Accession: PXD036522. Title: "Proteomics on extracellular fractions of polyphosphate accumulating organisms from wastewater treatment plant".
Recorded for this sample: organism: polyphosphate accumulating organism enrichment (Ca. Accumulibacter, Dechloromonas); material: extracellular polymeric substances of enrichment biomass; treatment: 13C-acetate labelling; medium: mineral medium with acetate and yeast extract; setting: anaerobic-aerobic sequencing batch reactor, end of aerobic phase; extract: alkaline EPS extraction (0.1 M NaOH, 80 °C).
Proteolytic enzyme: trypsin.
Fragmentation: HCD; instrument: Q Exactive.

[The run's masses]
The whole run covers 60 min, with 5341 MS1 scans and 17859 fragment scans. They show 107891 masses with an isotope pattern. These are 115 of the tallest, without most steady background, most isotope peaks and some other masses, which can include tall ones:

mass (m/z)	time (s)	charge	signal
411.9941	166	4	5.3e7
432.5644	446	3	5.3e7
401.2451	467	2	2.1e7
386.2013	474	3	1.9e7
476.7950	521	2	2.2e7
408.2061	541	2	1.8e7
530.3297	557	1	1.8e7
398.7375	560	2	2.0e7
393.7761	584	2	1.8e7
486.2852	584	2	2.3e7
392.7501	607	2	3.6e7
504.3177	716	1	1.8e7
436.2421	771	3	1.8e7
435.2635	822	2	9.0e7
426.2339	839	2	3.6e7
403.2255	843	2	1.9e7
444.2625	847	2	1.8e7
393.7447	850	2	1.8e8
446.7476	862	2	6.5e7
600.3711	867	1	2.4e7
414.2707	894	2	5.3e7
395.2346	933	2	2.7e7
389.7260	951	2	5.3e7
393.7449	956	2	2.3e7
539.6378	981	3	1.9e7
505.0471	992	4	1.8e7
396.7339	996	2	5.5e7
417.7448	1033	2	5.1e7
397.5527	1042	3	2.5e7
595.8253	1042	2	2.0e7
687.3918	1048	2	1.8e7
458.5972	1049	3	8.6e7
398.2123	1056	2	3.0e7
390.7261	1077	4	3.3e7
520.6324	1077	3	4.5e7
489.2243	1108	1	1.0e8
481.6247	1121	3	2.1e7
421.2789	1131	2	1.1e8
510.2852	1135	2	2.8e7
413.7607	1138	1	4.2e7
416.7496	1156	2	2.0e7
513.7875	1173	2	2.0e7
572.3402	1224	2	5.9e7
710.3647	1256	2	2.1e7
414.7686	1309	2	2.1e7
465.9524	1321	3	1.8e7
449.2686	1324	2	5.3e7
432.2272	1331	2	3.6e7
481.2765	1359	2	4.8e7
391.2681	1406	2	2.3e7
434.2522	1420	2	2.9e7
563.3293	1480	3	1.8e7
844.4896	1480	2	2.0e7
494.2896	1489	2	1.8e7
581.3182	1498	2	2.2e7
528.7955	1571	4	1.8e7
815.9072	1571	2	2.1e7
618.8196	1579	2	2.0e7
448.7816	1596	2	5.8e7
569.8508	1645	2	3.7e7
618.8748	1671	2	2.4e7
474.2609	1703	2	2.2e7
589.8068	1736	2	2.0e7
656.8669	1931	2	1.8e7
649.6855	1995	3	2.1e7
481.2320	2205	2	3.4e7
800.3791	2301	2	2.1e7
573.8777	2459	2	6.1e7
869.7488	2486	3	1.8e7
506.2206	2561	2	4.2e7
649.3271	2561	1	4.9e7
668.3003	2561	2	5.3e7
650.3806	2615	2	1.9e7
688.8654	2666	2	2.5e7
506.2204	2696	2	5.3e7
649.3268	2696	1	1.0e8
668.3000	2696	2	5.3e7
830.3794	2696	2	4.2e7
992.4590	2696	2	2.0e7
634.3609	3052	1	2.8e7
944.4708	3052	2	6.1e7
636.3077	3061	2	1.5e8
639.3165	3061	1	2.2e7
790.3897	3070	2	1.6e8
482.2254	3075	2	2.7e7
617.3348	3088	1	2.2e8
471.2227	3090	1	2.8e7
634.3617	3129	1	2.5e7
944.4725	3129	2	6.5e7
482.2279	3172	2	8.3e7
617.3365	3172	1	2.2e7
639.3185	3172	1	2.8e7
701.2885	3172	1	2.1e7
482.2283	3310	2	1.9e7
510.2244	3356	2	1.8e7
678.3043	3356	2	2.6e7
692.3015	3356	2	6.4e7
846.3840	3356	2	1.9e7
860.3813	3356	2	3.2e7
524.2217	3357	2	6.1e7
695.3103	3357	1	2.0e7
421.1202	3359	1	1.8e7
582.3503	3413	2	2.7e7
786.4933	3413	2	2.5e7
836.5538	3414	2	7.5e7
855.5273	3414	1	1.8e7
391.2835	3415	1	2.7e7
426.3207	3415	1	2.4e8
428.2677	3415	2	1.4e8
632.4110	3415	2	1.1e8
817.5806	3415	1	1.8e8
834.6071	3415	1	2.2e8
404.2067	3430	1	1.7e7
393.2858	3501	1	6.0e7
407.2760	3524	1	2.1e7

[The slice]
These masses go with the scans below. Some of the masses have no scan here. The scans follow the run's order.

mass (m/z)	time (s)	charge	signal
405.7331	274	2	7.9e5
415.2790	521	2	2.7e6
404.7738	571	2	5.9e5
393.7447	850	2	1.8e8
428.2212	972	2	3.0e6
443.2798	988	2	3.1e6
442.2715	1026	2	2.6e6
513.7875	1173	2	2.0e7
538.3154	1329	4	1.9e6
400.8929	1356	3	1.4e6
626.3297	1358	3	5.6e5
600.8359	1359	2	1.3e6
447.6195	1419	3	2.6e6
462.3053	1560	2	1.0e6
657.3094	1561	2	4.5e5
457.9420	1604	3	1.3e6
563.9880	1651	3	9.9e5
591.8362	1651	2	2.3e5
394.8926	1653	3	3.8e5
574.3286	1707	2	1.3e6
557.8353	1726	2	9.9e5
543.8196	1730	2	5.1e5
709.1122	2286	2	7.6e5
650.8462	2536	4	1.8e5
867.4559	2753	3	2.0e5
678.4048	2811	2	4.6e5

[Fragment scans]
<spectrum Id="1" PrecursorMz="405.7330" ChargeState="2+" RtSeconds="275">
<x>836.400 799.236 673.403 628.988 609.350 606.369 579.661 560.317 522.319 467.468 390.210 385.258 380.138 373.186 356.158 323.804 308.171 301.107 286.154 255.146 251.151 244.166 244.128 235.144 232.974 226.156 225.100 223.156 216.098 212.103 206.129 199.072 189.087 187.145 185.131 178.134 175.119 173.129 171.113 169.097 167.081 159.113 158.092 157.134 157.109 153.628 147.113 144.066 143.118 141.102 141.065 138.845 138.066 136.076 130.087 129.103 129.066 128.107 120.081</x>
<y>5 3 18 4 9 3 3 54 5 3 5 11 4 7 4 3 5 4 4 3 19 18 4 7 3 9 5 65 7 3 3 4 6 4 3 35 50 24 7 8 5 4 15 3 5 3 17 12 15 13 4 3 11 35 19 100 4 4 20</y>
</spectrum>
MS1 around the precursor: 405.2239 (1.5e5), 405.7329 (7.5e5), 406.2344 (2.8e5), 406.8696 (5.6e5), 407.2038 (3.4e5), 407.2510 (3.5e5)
Best hit: HIGISQR, 95%
Peak assignments: a2 223.156 | y5 560.317 | y1 175.119 | b2 251.151 | y6 673.403 | y1-NH3 158.092 | y3-NH3 373.186 | y1-H2O 157.109 | b3 308.171 | y3 390.210 | y2-NH3 286.154

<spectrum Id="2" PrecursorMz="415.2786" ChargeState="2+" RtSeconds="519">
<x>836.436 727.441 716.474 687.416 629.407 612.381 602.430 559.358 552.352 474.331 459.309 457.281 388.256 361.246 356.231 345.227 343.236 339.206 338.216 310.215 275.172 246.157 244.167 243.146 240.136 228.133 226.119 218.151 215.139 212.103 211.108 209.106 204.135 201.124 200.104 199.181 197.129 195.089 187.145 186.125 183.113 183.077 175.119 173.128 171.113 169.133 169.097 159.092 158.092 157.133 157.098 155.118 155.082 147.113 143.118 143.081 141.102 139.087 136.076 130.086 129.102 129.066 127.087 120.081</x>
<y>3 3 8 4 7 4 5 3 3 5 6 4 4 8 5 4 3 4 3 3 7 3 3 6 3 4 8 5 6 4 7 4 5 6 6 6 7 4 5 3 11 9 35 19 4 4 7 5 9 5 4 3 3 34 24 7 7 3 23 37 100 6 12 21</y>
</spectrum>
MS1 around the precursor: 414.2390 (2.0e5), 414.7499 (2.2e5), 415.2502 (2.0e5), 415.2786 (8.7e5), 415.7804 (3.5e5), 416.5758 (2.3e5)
Best hit: LNKLTIK, 98%
Peak assignments: y1-H2O 129.102 | y1-NH3 130.086 | y1 147.113 | y3 361.246 | y6 716.474 | b2-NH3 211.108 | y4 474.331 | y5 602.430 | b3 356.231 | b2 228.133 | b3-NH3 339.206 | internal-NKLT 457.281 | b3-H2O 338.216 | b5-H2O 552.352 | y3-H2O 343.236

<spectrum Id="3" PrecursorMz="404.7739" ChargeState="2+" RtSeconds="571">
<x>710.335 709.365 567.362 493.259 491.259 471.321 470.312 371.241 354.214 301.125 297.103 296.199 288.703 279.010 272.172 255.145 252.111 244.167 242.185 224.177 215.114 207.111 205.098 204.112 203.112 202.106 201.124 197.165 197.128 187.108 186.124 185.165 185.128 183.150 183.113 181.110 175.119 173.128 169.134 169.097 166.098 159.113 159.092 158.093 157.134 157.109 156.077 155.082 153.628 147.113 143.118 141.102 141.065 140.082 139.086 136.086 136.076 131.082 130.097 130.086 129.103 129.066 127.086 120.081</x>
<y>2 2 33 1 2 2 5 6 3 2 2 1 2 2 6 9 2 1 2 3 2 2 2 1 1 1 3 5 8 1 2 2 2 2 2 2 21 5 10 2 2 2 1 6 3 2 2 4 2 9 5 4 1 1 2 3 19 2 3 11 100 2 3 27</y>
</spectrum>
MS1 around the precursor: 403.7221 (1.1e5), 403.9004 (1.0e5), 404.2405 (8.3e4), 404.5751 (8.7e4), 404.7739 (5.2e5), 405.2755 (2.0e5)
Best hit: KIPVVPR, 99%
Peak assignments: y5 567.362 | y1 175.119 | y2-NH3 255.145 | y2 272.172 | y1-NH3 158.093 | y3 371.241 | y4 470.312 | b2-H2O 224.177 | y3-NH3 354.214 | b2 242.185 | y1-H2O 157.109 | internal-PVV 296.199

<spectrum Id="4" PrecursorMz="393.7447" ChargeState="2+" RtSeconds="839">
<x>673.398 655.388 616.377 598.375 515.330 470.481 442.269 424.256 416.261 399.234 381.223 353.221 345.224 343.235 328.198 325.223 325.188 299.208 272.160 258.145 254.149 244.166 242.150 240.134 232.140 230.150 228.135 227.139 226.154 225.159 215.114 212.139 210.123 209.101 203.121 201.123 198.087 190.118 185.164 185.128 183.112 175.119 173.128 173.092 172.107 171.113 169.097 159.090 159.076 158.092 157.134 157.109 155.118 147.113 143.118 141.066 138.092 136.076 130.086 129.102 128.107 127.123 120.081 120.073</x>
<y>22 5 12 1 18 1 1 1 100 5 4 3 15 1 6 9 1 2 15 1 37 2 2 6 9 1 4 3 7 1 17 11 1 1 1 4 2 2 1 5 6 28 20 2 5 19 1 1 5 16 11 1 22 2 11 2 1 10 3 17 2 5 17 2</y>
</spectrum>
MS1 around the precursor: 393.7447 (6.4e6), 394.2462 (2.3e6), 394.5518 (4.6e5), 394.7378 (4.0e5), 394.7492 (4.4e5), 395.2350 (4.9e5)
Best hit: LGTAVVAR, 65%; else LGTVAVAR, 5%; else something else, 30%
The order of two neighbouring residues is in doubt.
Peak assignments (best match): b3-H2O 254.149 | y1 175.119 | y7 673.398 | b2 171.113 | y5 515.330 | y1-NH3 158.092 | y3 345.224 | b3 272.160 | y6 616.377 | a2 143.118 | y3-NH3 328.198 | y7-H2O 655.388 | a3 244.166 | y1-H2O 157.109 | b5 442.269 | b4-H2O 325.188 | b5-H2O 424.256

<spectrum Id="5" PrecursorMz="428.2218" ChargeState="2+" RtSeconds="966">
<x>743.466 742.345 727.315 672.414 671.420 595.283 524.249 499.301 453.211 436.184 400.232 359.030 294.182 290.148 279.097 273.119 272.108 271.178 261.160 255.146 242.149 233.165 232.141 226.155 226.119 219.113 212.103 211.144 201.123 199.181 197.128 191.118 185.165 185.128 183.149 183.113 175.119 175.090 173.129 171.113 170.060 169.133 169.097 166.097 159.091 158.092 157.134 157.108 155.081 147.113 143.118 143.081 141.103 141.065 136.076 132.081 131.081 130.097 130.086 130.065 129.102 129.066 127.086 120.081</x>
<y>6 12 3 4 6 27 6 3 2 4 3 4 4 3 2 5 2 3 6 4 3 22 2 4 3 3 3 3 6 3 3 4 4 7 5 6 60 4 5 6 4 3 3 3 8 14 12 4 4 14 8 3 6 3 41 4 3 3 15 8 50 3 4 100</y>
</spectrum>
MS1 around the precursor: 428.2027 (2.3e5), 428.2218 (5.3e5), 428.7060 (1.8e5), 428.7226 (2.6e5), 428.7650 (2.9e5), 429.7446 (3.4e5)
Best hit: IFAAYDR, 99%
Peak assignments: imm. F 120.081 | y1 175.119 | imm. Y 136.076 | y5 595.283 | a2 233.165 | y1-NH3 158.092 | y6 742.345 | b2 261.160 | y4 524.249 | y2-NH3 273.119 | y3-NH3 436.184 | y1-H2O 157.108 | internal-FA-CO 191.118 | internal-FA 219.113 | internal-AA 143.081 | y2 290.148 | internal-YD 279.097 | y3 453.211

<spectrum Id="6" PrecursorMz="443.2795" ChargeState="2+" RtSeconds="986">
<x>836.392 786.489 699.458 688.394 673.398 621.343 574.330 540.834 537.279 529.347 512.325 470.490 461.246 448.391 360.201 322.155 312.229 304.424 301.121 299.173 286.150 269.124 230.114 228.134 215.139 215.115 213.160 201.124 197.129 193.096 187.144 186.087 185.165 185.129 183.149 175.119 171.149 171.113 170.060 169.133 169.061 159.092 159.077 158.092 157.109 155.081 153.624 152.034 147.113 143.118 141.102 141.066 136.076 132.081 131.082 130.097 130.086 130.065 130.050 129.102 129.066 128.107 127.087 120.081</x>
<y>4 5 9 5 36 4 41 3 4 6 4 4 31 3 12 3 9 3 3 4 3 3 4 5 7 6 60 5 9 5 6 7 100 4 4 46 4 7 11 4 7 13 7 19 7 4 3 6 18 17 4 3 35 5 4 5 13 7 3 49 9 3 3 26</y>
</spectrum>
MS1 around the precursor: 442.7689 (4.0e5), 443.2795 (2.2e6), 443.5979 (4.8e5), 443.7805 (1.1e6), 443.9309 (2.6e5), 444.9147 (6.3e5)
Best hit: VLVLTGAGR, 99%
Peak assignments: a2 185.165 | b2 213.160 | y1 175.119 | y6 574.330 | y7 673.398 | y5 461.246 | y1-NH3 158.092 | y4 360.201 | internal-GA 129.066 | b3 312.229 | internal-LT-H2O 197.129 | internal-GAG 186.087 | y1-H2O 157.109 | internal-LT 215.139 | internal-TG 159.077 | internal-LT-CO 187.144 | y2-NH3 215.115 | y8 786.489 | internal-TG-CO 131.082 | internal-TGA 230.114 | internal-TG-H2O 141.066 | y3-NH3 286.150

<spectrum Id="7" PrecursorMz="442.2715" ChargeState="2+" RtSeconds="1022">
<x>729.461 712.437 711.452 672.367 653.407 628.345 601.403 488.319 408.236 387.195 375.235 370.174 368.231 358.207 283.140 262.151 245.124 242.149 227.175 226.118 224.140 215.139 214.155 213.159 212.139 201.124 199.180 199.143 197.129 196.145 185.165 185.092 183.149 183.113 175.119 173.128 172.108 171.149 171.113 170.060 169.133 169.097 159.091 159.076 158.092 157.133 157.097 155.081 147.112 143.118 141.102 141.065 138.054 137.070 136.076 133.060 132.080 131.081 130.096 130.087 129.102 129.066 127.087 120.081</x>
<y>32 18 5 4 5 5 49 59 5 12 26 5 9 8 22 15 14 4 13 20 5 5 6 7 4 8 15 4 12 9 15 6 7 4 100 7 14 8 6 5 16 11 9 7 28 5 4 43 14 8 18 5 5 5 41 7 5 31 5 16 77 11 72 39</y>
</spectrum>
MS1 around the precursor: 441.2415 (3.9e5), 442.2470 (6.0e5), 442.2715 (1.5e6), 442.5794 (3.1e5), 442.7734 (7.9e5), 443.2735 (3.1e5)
Best hit: GPQIILSR, 95%
Peak assignments: y1 175.119 | a2 127.087 | y4 488.319 | y5 601.403 | b2 155.081 | y6 729.461 | y1-NH3 158.092 | y3 375.235 | b3 283.140 | internal-PQ 226.118 | y6-NH3 712.437 | y2 262.151 | internal-II-CO 199.180 | y2-NH3 245.124 | internal-II 227.175 | internal-LS 201.124 | y3-NH3 358.207 | internal-LS-CO 173.128 | internal-QI-CO 214.155 | y6-H2O 711.452 | b2-H2O 137.070 | internal-LS-H2O 183.113 | internal-QI 242.149

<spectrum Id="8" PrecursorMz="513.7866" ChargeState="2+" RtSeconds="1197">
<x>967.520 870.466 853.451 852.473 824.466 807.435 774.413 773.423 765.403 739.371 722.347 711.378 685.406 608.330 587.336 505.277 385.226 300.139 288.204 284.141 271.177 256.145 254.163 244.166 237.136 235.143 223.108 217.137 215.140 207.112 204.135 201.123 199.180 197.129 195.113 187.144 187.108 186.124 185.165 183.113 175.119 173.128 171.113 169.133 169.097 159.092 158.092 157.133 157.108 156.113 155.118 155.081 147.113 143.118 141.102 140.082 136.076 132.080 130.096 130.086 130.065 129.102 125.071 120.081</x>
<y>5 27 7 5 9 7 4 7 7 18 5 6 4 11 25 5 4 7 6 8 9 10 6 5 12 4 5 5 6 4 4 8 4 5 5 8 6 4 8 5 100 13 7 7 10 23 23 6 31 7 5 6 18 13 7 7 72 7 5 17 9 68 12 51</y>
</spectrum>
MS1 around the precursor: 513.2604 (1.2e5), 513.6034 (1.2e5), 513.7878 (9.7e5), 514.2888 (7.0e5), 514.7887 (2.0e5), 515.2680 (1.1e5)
Best hit: RPWPAMIR, 99%
Peak assignments: y1 175.119 | y1-H2O 157.108 | y7 870.466 | y5 587.336 | imm. W 159.092 | y1-NH3 158.092 | b6 739.371 | b2-NH3 237.136 | b5 608.330 | y2-NH3 271.177 | y6 773.423 | y7-NH3 853.451 | internal-PAM 300.139 | b2 254.163 | a6 711.378 | y2 288.204 | parent-NH3^2+ 505.277 | b6-NH3 722.347

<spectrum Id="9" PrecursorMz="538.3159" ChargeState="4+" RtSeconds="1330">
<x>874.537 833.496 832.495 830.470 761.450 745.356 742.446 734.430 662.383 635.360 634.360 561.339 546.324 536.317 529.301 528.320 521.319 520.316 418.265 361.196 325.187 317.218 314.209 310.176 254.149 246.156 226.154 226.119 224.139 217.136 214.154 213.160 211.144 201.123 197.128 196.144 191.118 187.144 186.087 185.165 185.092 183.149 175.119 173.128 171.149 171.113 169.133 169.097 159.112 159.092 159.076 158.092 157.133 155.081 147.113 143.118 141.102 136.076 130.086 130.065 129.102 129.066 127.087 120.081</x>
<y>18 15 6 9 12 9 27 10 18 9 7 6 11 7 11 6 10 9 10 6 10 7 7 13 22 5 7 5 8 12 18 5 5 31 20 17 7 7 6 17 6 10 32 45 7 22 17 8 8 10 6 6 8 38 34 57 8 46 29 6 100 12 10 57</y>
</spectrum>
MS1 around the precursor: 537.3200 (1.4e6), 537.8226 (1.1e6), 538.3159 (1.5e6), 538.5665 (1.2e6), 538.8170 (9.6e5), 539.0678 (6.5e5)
Best hit: VAPGVIWRKSVSQPVQTGLK, 90%
Peak assignments: y1-H2O 129.102 | a2 143.118 | y1 147.113 | y4-NH3^2+ 201.123 | y1-NH3 130.086 | y7 742.446 | internal-PGV 254.149 | b2 171.113 | y5 546.324 | y5-NH3 529.301 | b4 325.187 | y4 418.265 | imm. W 159.092 | y3^2+ 159.112 | y3 317.218 | internal-APG 226.119

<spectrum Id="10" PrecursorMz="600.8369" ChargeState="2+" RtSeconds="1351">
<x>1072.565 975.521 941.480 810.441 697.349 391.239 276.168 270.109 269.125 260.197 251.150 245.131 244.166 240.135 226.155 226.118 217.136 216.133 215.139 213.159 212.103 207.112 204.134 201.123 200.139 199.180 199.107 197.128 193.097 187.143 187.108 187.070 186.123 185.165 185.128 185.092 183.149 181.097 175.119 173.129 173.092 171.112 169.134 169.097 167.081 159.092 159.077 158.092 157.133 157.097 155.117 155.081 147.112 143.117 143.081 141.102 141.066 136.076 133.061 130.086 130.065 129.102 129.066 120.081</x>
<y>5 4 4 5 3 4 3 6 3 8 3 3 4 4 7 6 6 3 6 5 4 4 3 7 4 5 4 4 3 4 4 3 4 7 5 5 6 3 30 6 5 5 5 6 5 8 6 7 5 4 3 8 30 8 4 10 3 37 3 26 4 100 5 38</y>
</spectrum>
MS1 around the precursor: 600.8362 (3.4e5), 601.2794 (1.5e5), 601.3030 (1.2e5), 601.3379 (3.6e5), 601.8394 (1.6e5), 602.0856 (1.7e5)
Best hit: KPGDVEALMLK, 99%
Peak assignments: y1-H2O 129.102 | y1 147.112 | y1-NH3 130.086 | y2 260.197 | b2 226.155 | y10 1072.565 | b8 810.441 | y9 975.521 | b9 941.480 | b5-H2O^2+ 240.135 | y3 391.239 | b7 697.349

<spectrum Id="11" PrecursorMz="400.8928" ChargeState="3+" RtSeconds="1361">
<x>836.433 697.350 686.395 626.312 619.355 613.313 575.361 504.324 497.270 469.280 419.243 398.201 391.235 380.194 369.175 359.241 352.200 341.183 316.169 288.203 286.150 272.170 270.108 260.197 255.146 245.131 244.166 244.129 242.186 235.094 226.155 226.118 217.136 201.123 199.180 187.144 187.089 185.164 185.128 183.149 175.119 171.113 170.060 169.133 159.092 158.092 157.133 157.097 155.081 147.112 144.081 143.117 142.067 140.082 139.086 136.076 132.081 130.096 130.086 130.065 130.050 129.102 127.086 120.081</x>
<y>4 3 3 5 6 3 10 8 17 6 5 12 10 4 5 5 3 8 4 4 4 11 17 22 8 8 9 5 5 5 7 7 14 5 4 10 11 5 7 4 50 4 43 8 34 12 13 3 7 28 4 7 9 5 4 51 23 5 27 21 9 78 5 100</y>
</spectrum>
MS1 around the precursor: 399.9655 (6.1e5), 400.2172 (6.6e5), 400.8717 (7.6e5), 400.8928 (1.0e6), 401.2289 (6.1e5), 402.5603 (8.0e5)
Same neutral mass as scan 10, at another charge and at about the same time. Recurring here: scan 10's b2, b7, y1, y2 and y3.
Best hit: KPGDVEALMLK, 99%
Peak assignments: y1-H2O 129.102 | y1 147.112 | y1-NH3 130.086 | y2 260.197 | b5 497.270 | b4 398.201 | y5 575.361 | y3 391.235 | y4 504.324 | b2 226.155 | b6 626.312 | y2-H2O 242.186 | b4-H2O 380.194 | y6-H2O 686.395 | b7 697.350

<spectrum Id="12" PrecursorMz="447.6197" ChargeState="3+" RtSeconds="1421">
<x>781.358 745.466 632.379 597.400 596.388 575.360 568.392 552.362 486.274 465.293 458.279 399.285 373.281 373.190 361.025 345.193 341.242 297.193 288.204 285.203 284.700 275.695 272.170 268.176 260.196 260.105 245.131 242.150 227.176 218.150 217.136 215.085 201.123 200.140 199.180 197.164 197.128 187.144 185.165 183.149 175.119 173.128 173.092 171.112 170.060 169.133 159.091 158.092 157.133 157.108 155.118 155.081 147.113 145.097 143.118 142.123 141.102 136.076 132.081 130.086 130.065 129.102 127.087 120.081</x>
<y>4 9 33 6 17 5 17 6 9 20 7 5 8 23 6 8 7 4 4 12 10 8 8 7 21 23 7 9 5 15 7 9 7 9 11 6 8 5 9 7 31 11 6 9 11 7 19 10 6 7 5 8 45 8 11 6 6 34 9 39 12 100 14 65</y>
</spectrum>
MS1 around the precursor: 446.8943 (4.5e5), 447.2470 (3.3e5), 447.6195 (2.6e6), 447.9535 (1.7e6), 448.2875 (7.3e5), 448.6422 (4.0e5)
Best hit: RKPTLIGAMLLK, 99%
Peak assignments: y1-H2O 129.102 | y1 147.113 | y1-NH3 130.086 | y6 632.379 | internal-IGAM 373.190 | internal-GAM 260.105 | y2 260.196 | b4-H2O 465.293 | b5 596.388 | a5 568.392 | b2 285.203 | y7 745.466 | internal-IGA 242.150 | y3 373.281 | b2-NH3 268.176 | y3^2+ 187.144 | y5 575.360

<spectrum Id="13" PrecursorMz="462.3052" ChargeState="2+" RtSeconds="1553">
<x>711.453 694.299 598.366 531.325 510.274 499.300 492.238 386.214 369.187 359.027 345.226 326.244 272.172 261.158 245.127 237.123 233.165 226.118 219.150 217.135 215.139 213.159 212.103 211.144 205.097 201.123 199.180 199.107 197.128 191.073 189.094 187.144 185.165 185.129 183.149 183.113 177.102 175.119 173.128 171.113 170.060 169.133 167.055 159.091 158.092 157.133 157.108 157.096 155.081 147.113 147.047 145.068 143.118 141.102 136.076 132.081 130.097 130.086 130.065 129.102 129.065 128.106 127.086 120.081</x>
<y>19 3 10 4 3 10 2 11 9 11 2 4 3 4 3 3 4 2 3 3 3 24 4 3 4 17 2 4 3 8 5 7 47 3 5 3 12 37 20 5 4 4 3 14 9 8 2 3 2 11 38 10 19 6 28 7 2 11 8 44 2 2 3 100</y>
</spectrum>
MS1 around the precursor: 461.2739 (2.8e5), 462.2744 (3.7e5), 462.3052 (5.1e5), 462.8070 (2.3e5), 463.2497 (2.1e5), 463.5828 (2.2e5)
Best hit: LVLVLPNR, 98%
Peak assignments: a2 185.165 | y1 175.119 | b2 213.159 | y6 711.453 | y3 386.214 | y4 499.300 | y5 598.366 | y1-NH3 158.092 | y3-NH3 369.187 | b3 326.244 | y1-H2O 157.108

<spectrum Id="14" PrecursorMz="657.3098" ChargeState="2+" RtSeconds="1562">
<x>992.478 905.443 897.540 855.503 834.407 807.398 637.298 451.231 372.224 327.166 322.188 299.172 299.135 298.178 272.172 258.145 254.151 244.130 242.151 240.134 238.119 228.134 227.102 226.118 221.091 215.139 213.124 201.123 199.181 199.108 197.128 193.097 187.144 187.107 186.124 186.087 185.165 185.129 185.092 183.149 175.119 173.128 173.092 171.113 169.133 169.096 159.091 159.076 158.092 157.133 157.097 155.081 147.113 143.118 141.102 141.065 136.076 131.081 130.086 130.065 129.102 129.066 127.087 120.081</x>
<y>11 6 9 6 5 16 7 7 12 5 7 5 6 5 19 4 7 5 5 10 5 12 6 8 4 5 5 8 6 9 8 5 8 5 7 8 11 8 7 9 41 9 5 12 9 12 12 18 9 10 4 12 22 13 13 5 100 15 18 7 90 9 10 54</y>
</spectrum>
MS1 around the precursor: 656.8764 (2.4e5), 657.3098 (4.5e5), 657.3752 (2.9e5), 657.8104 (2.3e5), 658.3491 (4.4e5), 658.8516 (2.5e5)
Best hit: SAYGQGLADEFR, 99%
Peak assignments: imm. Y 136.076 | imm. F 120.081 | y1 175.119 | b2 159.076 | y7 807.398 | a2 131.081 | y9 992.478 | y1-NH3 158.092 | y3 451.231 | y2 322.188 | y5 637.298 | b2-H2O 141.065 | internal-GLA 242.151 | internal-QGL 299.172

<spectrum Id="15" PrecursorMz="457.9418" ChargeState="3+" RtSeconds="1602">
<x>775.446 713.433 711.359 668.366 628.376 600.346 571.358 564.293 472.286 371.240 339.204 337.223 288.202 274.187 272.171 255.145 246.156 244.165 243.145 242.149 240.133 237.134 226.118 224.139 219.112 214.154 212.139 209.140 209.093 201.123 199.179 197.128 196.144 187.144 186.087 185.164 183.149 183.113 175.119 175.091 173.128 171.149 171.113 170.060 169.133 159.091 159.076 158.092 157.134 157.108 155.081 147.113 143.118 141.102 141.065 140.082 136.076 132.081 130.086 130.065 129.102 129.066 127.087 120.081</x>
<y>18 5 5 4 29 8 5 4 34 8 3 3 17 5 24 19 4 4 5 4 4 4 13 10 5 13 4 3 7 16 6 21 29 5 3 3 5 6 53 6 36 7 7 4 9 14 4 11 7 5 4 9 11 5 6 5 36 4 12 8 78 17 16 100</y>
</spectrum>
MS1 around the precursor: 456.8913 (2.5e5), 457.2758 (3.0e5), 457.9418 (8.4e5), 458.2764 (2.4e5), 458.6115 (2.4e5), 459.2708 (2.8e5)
Best hit: QILNKFGVTVPR, 99%
Peak assignments: imm. F 120.081 | y1 175.119 | y4 472.286 | y6 628.376 | y2 272.171 | y2-NH3 255.145 | y7 775.446 | a2 214.154 | y1-NH3 158.092 | b2-H2O 224.139 | y3 371.240 | y1-H2O 157.108 | y5 571.358 | b2 242.149 | b3-H2O 337.223

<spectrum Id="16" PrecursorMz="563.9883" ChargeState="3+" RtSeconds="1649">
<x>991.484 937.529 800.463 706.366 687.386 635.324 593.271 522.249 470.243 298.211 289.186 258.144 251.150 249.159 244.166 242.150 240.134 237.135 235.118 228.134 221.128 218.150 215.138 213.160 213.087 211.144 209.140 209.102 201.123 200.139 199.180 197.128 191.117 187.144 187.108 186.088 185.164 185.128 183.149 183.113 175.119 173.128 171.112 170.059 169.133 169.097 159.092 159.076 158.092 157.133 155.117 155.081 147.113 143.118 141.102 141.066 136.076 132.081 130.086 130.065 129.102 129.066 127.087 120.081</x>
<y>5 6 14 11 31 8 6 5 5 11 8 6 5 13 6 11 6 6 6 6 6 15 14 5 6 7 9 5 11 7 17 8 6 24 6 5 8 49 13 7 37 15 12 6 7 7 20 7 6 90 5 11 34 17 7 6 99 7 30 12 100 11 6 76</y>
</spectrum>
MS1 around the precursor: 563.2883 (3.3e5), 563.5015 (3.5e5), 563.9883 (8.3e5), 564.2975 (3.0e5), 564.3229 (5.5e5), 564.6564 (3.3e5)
Best hit: AIIAGAGGAAHLPGMLAAK, 90%
Peak assignments: y1-H2O 129.102 | a2 157.133 | b2 185.128 | y1 147.113 | y7 687.386 | y1-NH3 130.086 | y2 218.150 | y8 800.463 | internal-IAG 242.150 | b3 298.211 | y2-NH3 201.123 | y3 289.186 | y2-H2O 200.139 | y9 937.529 | internal-PGMLA 470.243 | internal-GAG 186.088

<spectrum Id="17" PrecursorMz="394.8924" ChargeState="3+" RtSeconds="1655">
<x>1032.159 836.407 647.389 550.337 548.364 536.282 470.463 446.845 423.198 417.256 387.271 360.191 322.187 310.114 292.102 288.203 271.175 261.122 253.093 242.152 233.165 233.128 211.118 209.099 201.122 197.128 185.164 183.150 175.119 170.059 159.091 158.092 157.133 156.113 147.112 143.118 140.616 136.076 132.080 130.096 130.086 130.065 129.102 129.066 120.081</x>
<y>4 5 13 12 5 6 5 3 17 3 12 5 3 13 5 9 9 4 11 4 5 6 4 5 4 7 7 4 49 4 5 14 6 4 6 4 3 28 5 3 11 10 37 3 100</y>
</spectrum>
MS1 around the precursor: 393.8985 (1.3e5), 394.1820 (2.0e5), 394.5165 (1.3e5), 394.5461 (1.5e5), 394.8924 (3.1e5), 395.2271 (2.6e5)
Best hit: HDGILPYVLR, 99%
Peak assignments: y1 175.119 | imm. Y 136.076 | b4 423.198 | y1-NH3 158.092 | b3 310.114 | y5 647.389 | y3 387.271 | y4 550.337 | b2 253.093 | y2 288.203 | y2-NH3 271.175 | internal-PY-CO 233.128 | b5 536.282 | b3-H2O 292.102 | internal-PYV 360.191 | internal-PY 261.122

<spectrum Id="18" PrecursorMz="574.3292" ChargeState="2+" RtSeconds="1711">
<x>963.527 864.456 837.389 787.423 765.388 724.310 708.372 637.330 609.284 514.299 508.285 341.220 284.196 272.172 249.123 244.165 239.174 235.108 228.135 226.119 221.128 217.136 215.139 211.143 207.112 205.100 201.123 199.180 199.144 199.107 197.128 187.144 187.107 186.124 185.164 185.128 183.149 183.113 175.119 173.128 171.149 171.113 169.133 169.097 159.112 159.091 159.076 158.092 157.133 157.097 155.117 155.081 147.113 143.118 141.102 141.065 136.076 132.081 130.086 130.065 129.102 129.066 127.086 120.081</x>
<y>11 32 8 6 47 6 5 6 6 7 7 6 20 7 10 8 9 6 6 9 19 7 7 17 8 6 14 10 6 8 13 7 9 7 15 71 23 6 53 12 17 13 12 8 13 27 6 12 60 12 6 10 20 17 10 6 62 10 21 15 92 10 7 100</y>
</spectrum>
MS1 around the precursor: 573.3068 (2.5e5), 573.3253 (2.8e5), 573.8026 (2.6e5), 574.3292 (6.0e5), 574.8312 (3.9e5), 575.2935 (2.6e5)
Best hit: ALVVGAEVFSR, 99%
Peak assignments: imm. F 120.081 | b2 185.128 | a2 157.133 | y1 175.119 | y7 765.388 | y8 864.456 | b3 284.196 | y1-NH3 158.092 | y9 963.527 | y4 508.285 | internal-VGA 228.135 | y5 637.330 | y6 708.372

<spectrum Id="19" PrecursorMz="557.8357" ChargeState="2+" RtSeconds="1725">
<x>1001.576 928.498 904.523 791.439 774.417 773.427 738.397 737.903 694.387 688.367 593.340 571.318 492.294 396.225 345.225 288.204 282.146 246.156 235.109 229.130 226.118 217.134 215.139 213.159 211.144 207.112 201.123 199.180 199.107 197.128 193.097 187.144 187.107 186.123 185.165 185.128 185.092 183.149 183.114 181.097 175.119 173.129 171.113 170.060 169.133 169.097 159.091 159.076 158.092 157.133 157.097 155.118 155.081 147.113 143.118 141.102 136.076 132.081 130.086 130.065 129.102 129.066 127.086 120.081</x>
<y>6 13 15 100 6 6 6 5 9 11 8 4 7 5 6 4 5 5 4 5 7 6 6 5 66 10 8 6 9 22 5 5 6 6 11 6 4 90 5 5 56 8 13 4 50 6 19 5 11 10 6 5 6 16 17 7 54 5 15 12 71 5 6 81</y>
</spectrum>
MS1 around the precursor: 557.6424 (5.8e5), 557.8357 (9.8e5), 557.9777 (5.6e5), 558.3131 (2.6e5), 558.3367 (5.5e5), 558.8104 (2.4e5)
Best hit: LPIPTTFVAR, 99%
Peak assignments: y7 791.439 | a2 183.149 | imm. F 120.081 | b2 211.144 | y1 175.119 | internal-VA-CO 143.118 | y8 904.523 | internal-VA 171.113 | y1-NH3 158.092 | y6 694.387 | internal-PT 199.107 | y5 593.340 | y4 492.294 | y9 1001.576 | y7-NH3 774.417 | y7-H2O 773.427 | y3 345.225 | y2 246.156 | y7^2+ 396.225 | y2-NH3 229.130 | internal-PT-H2O 181.097

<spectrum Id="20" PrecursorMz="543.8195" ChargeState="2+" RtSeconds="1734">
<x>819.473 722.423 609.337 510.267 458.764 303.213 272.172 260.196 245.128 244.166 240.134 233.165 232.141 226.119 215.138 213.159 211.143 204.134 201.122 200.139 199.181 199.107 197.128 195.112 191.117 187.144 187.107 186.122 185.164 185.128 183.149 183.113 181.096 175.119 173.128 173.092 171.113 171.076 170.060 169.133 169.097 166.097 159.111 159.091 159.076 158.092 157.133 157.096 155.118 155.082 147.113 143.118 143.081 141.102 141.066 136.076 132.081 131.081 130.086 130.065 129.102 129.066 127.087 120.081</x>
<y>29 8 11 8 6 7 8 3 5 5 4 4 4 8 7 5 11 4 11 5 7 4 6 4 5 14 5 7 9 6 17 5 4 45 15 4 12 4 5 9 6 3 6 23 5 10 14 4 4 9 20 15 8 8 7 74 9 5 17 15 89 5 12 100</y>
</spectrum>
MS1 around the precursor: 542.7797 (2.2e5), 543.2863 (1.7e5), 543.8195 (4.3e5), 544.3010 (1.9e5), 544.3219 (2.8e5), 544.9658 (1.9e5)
Best hit: LGPPLVFTSR, 99%
Peak assignments: imm. F 120.081 | y1 175.119 | y7 819.473 | a2 143.118 | b2 171.113 | y5 609.337 | y1-NH3 158.092 | y6 722.423 | y4 510.267 | y8^2+ 458.764

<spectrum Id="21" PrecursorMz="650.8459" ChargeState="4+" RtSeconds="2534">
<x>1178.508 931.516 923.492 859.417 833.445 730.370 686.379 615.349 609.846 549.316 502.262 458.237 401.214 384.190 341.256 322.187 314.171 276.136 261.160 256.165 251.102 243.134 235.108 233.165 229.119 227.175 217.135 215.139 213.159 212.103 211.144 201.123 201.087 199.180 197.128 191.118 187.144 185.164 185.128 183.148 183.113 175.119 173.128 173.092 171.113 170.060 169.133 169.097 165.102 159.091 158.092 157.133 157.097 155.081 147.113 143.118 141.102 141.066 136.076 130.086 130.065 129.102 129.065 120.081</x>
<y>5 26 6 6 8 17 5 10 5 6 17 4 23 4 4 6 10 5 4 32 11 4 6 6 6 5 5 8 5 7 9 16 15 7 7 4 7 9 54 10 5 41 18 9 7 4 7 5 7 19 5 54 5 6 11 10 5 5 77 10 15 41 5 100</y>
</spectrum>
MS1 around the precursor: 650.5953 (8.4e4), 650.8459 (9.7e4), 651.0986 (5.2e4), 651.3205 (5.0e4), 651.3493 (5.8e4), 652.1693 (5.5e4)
Best hit: ARLNVMTHLLSLIDYEDLTPER as its M+1 isotope, 90%
Peak assignments: imm. Y 136.076 | y1 175.119 | y3 401.214 | y4 502.262 | y6 730.370 | y5 615.349 | y7 859.417 | b8 923.492 | b11-H2O^2+ 609.846 | y1-NH3 158.092 | y3-NH3 384.190

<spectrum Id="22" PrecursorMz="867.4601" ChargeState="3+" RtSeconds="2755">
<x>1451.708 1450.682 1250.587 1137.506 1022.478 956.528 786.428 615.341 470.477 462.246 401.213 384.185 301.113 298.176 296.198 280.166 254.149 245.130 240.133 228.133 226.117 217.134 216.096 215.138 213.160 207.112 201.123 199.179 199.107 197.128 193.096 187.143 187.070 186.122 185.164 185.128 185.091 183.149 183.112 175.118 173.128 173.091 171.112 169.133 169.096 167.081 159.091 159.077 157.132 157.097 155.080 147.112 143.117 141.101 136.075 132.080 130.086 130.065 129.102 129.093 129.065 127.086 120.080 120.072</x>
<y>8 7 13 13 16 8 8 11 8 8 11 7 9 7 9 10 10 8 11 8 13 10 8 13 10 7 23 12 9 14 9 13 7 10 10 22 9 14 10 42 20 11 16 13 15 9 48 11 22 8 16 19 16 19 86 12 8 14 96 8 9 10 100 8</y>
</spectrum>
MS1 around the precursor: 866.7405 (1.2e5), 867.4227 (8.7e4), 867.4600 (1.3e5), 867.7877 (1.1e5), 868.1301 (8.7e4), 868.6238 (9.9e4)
Best hit: ARLNVMTHLLSLIDYEDLTPER as its M+1 isotope, 90%
Peak assignments: imm. Y 136.075 | y1 175.118 | y8 1022.478 | y10 1250.587 | y9 1137.506 | y5 615.341 | y3 401.213 | b8^2+ 462.246 | b7 786.428 | y3-NH3 384.185

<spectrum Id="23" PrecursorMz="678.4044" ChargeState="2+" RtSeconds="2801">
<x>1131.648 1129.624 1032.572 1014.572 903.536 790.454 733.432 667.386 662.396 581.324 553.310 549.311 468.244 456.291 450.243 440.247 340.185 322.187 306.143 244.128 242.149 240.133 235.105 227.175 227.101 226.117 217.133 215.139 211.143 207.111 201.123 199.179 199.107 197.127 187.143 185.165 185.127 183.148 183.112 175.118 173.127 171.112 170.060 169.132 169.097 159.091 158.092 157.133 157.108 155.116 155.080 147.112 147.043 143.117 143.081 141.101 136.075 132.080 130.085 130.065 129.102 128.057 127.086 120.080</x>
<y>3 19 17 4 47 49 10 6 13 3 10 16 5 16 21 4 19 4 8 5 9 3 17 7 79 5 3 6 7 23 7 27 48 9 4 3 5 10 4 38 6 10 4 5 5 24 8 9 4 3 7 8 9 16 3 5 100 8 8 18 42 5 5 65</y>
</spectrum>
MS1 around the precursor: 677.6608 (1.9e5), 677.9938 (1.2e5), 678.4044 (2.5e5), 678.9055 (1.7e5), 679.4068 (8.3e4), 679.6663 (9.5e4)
Best hit: LLPELGALVGAFR, 99%
Peak assignments: imm. F 120.080 | y8 790.454 | y9 903.536 | y1 175.118 | a2 199.179 | y4 450.243 | internal-LPE 340.185 | y11 1129.624 | y10 1032.572 | y5 549.311 | y6 662.396 | y7 733.432 | internal-LGA 242.149 | y1-NH3 158.092 | b2 227.175 | internal-PELGA 468.244 | y10-H2O 1014.572 | y1-H2O 157.108 | y2 322.187 | internal-PELGAL 581.324

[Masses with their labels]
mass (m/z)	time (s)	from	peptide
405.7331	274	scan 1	HIGISQR
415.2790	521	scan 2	LNKLTIK
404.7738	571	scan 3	KIPVVPR
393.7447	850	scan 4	LGTAVVAR (uncertain)
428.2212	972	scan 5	IFAAYDR
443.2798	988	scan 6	VLVLTGAGR
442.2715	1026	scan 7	GPQIILSR
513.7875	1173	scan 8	RPWPAMIR
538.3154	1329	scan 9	VAPGVIWRKSVSQPVQTGLK
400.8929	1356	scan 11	KPGDVEALMLK
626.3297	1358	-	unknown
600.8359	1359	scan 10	KPGDVEALMLK
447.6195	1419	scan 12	RKPTLIGAMLLK
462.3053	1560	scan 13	LVLVLPNR
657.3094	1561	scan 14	SAYGQGLADEFR
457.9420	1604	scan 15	QILNKFGVTVPR
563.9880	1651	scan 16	AIIAGAGGAAHLPGMLAAK
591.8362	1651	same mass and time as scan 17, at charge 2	HDGILPYVLR
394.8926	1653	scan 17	HDGILPYVLR
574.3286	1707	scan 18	ALVVGAEVFSR
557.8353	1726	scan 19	LPIPTTFVAR
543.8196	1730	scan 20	LGPPLVFTSR
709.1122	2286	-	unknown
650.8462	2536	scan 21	ARLNVMTHLLSLIDYEDLTPER as its M+1 isotope
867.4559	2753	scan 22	ARLNVMTHLLSLIDYEDLTPER as its M+1 isotope
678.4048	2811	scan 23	LLPELGALVGAFR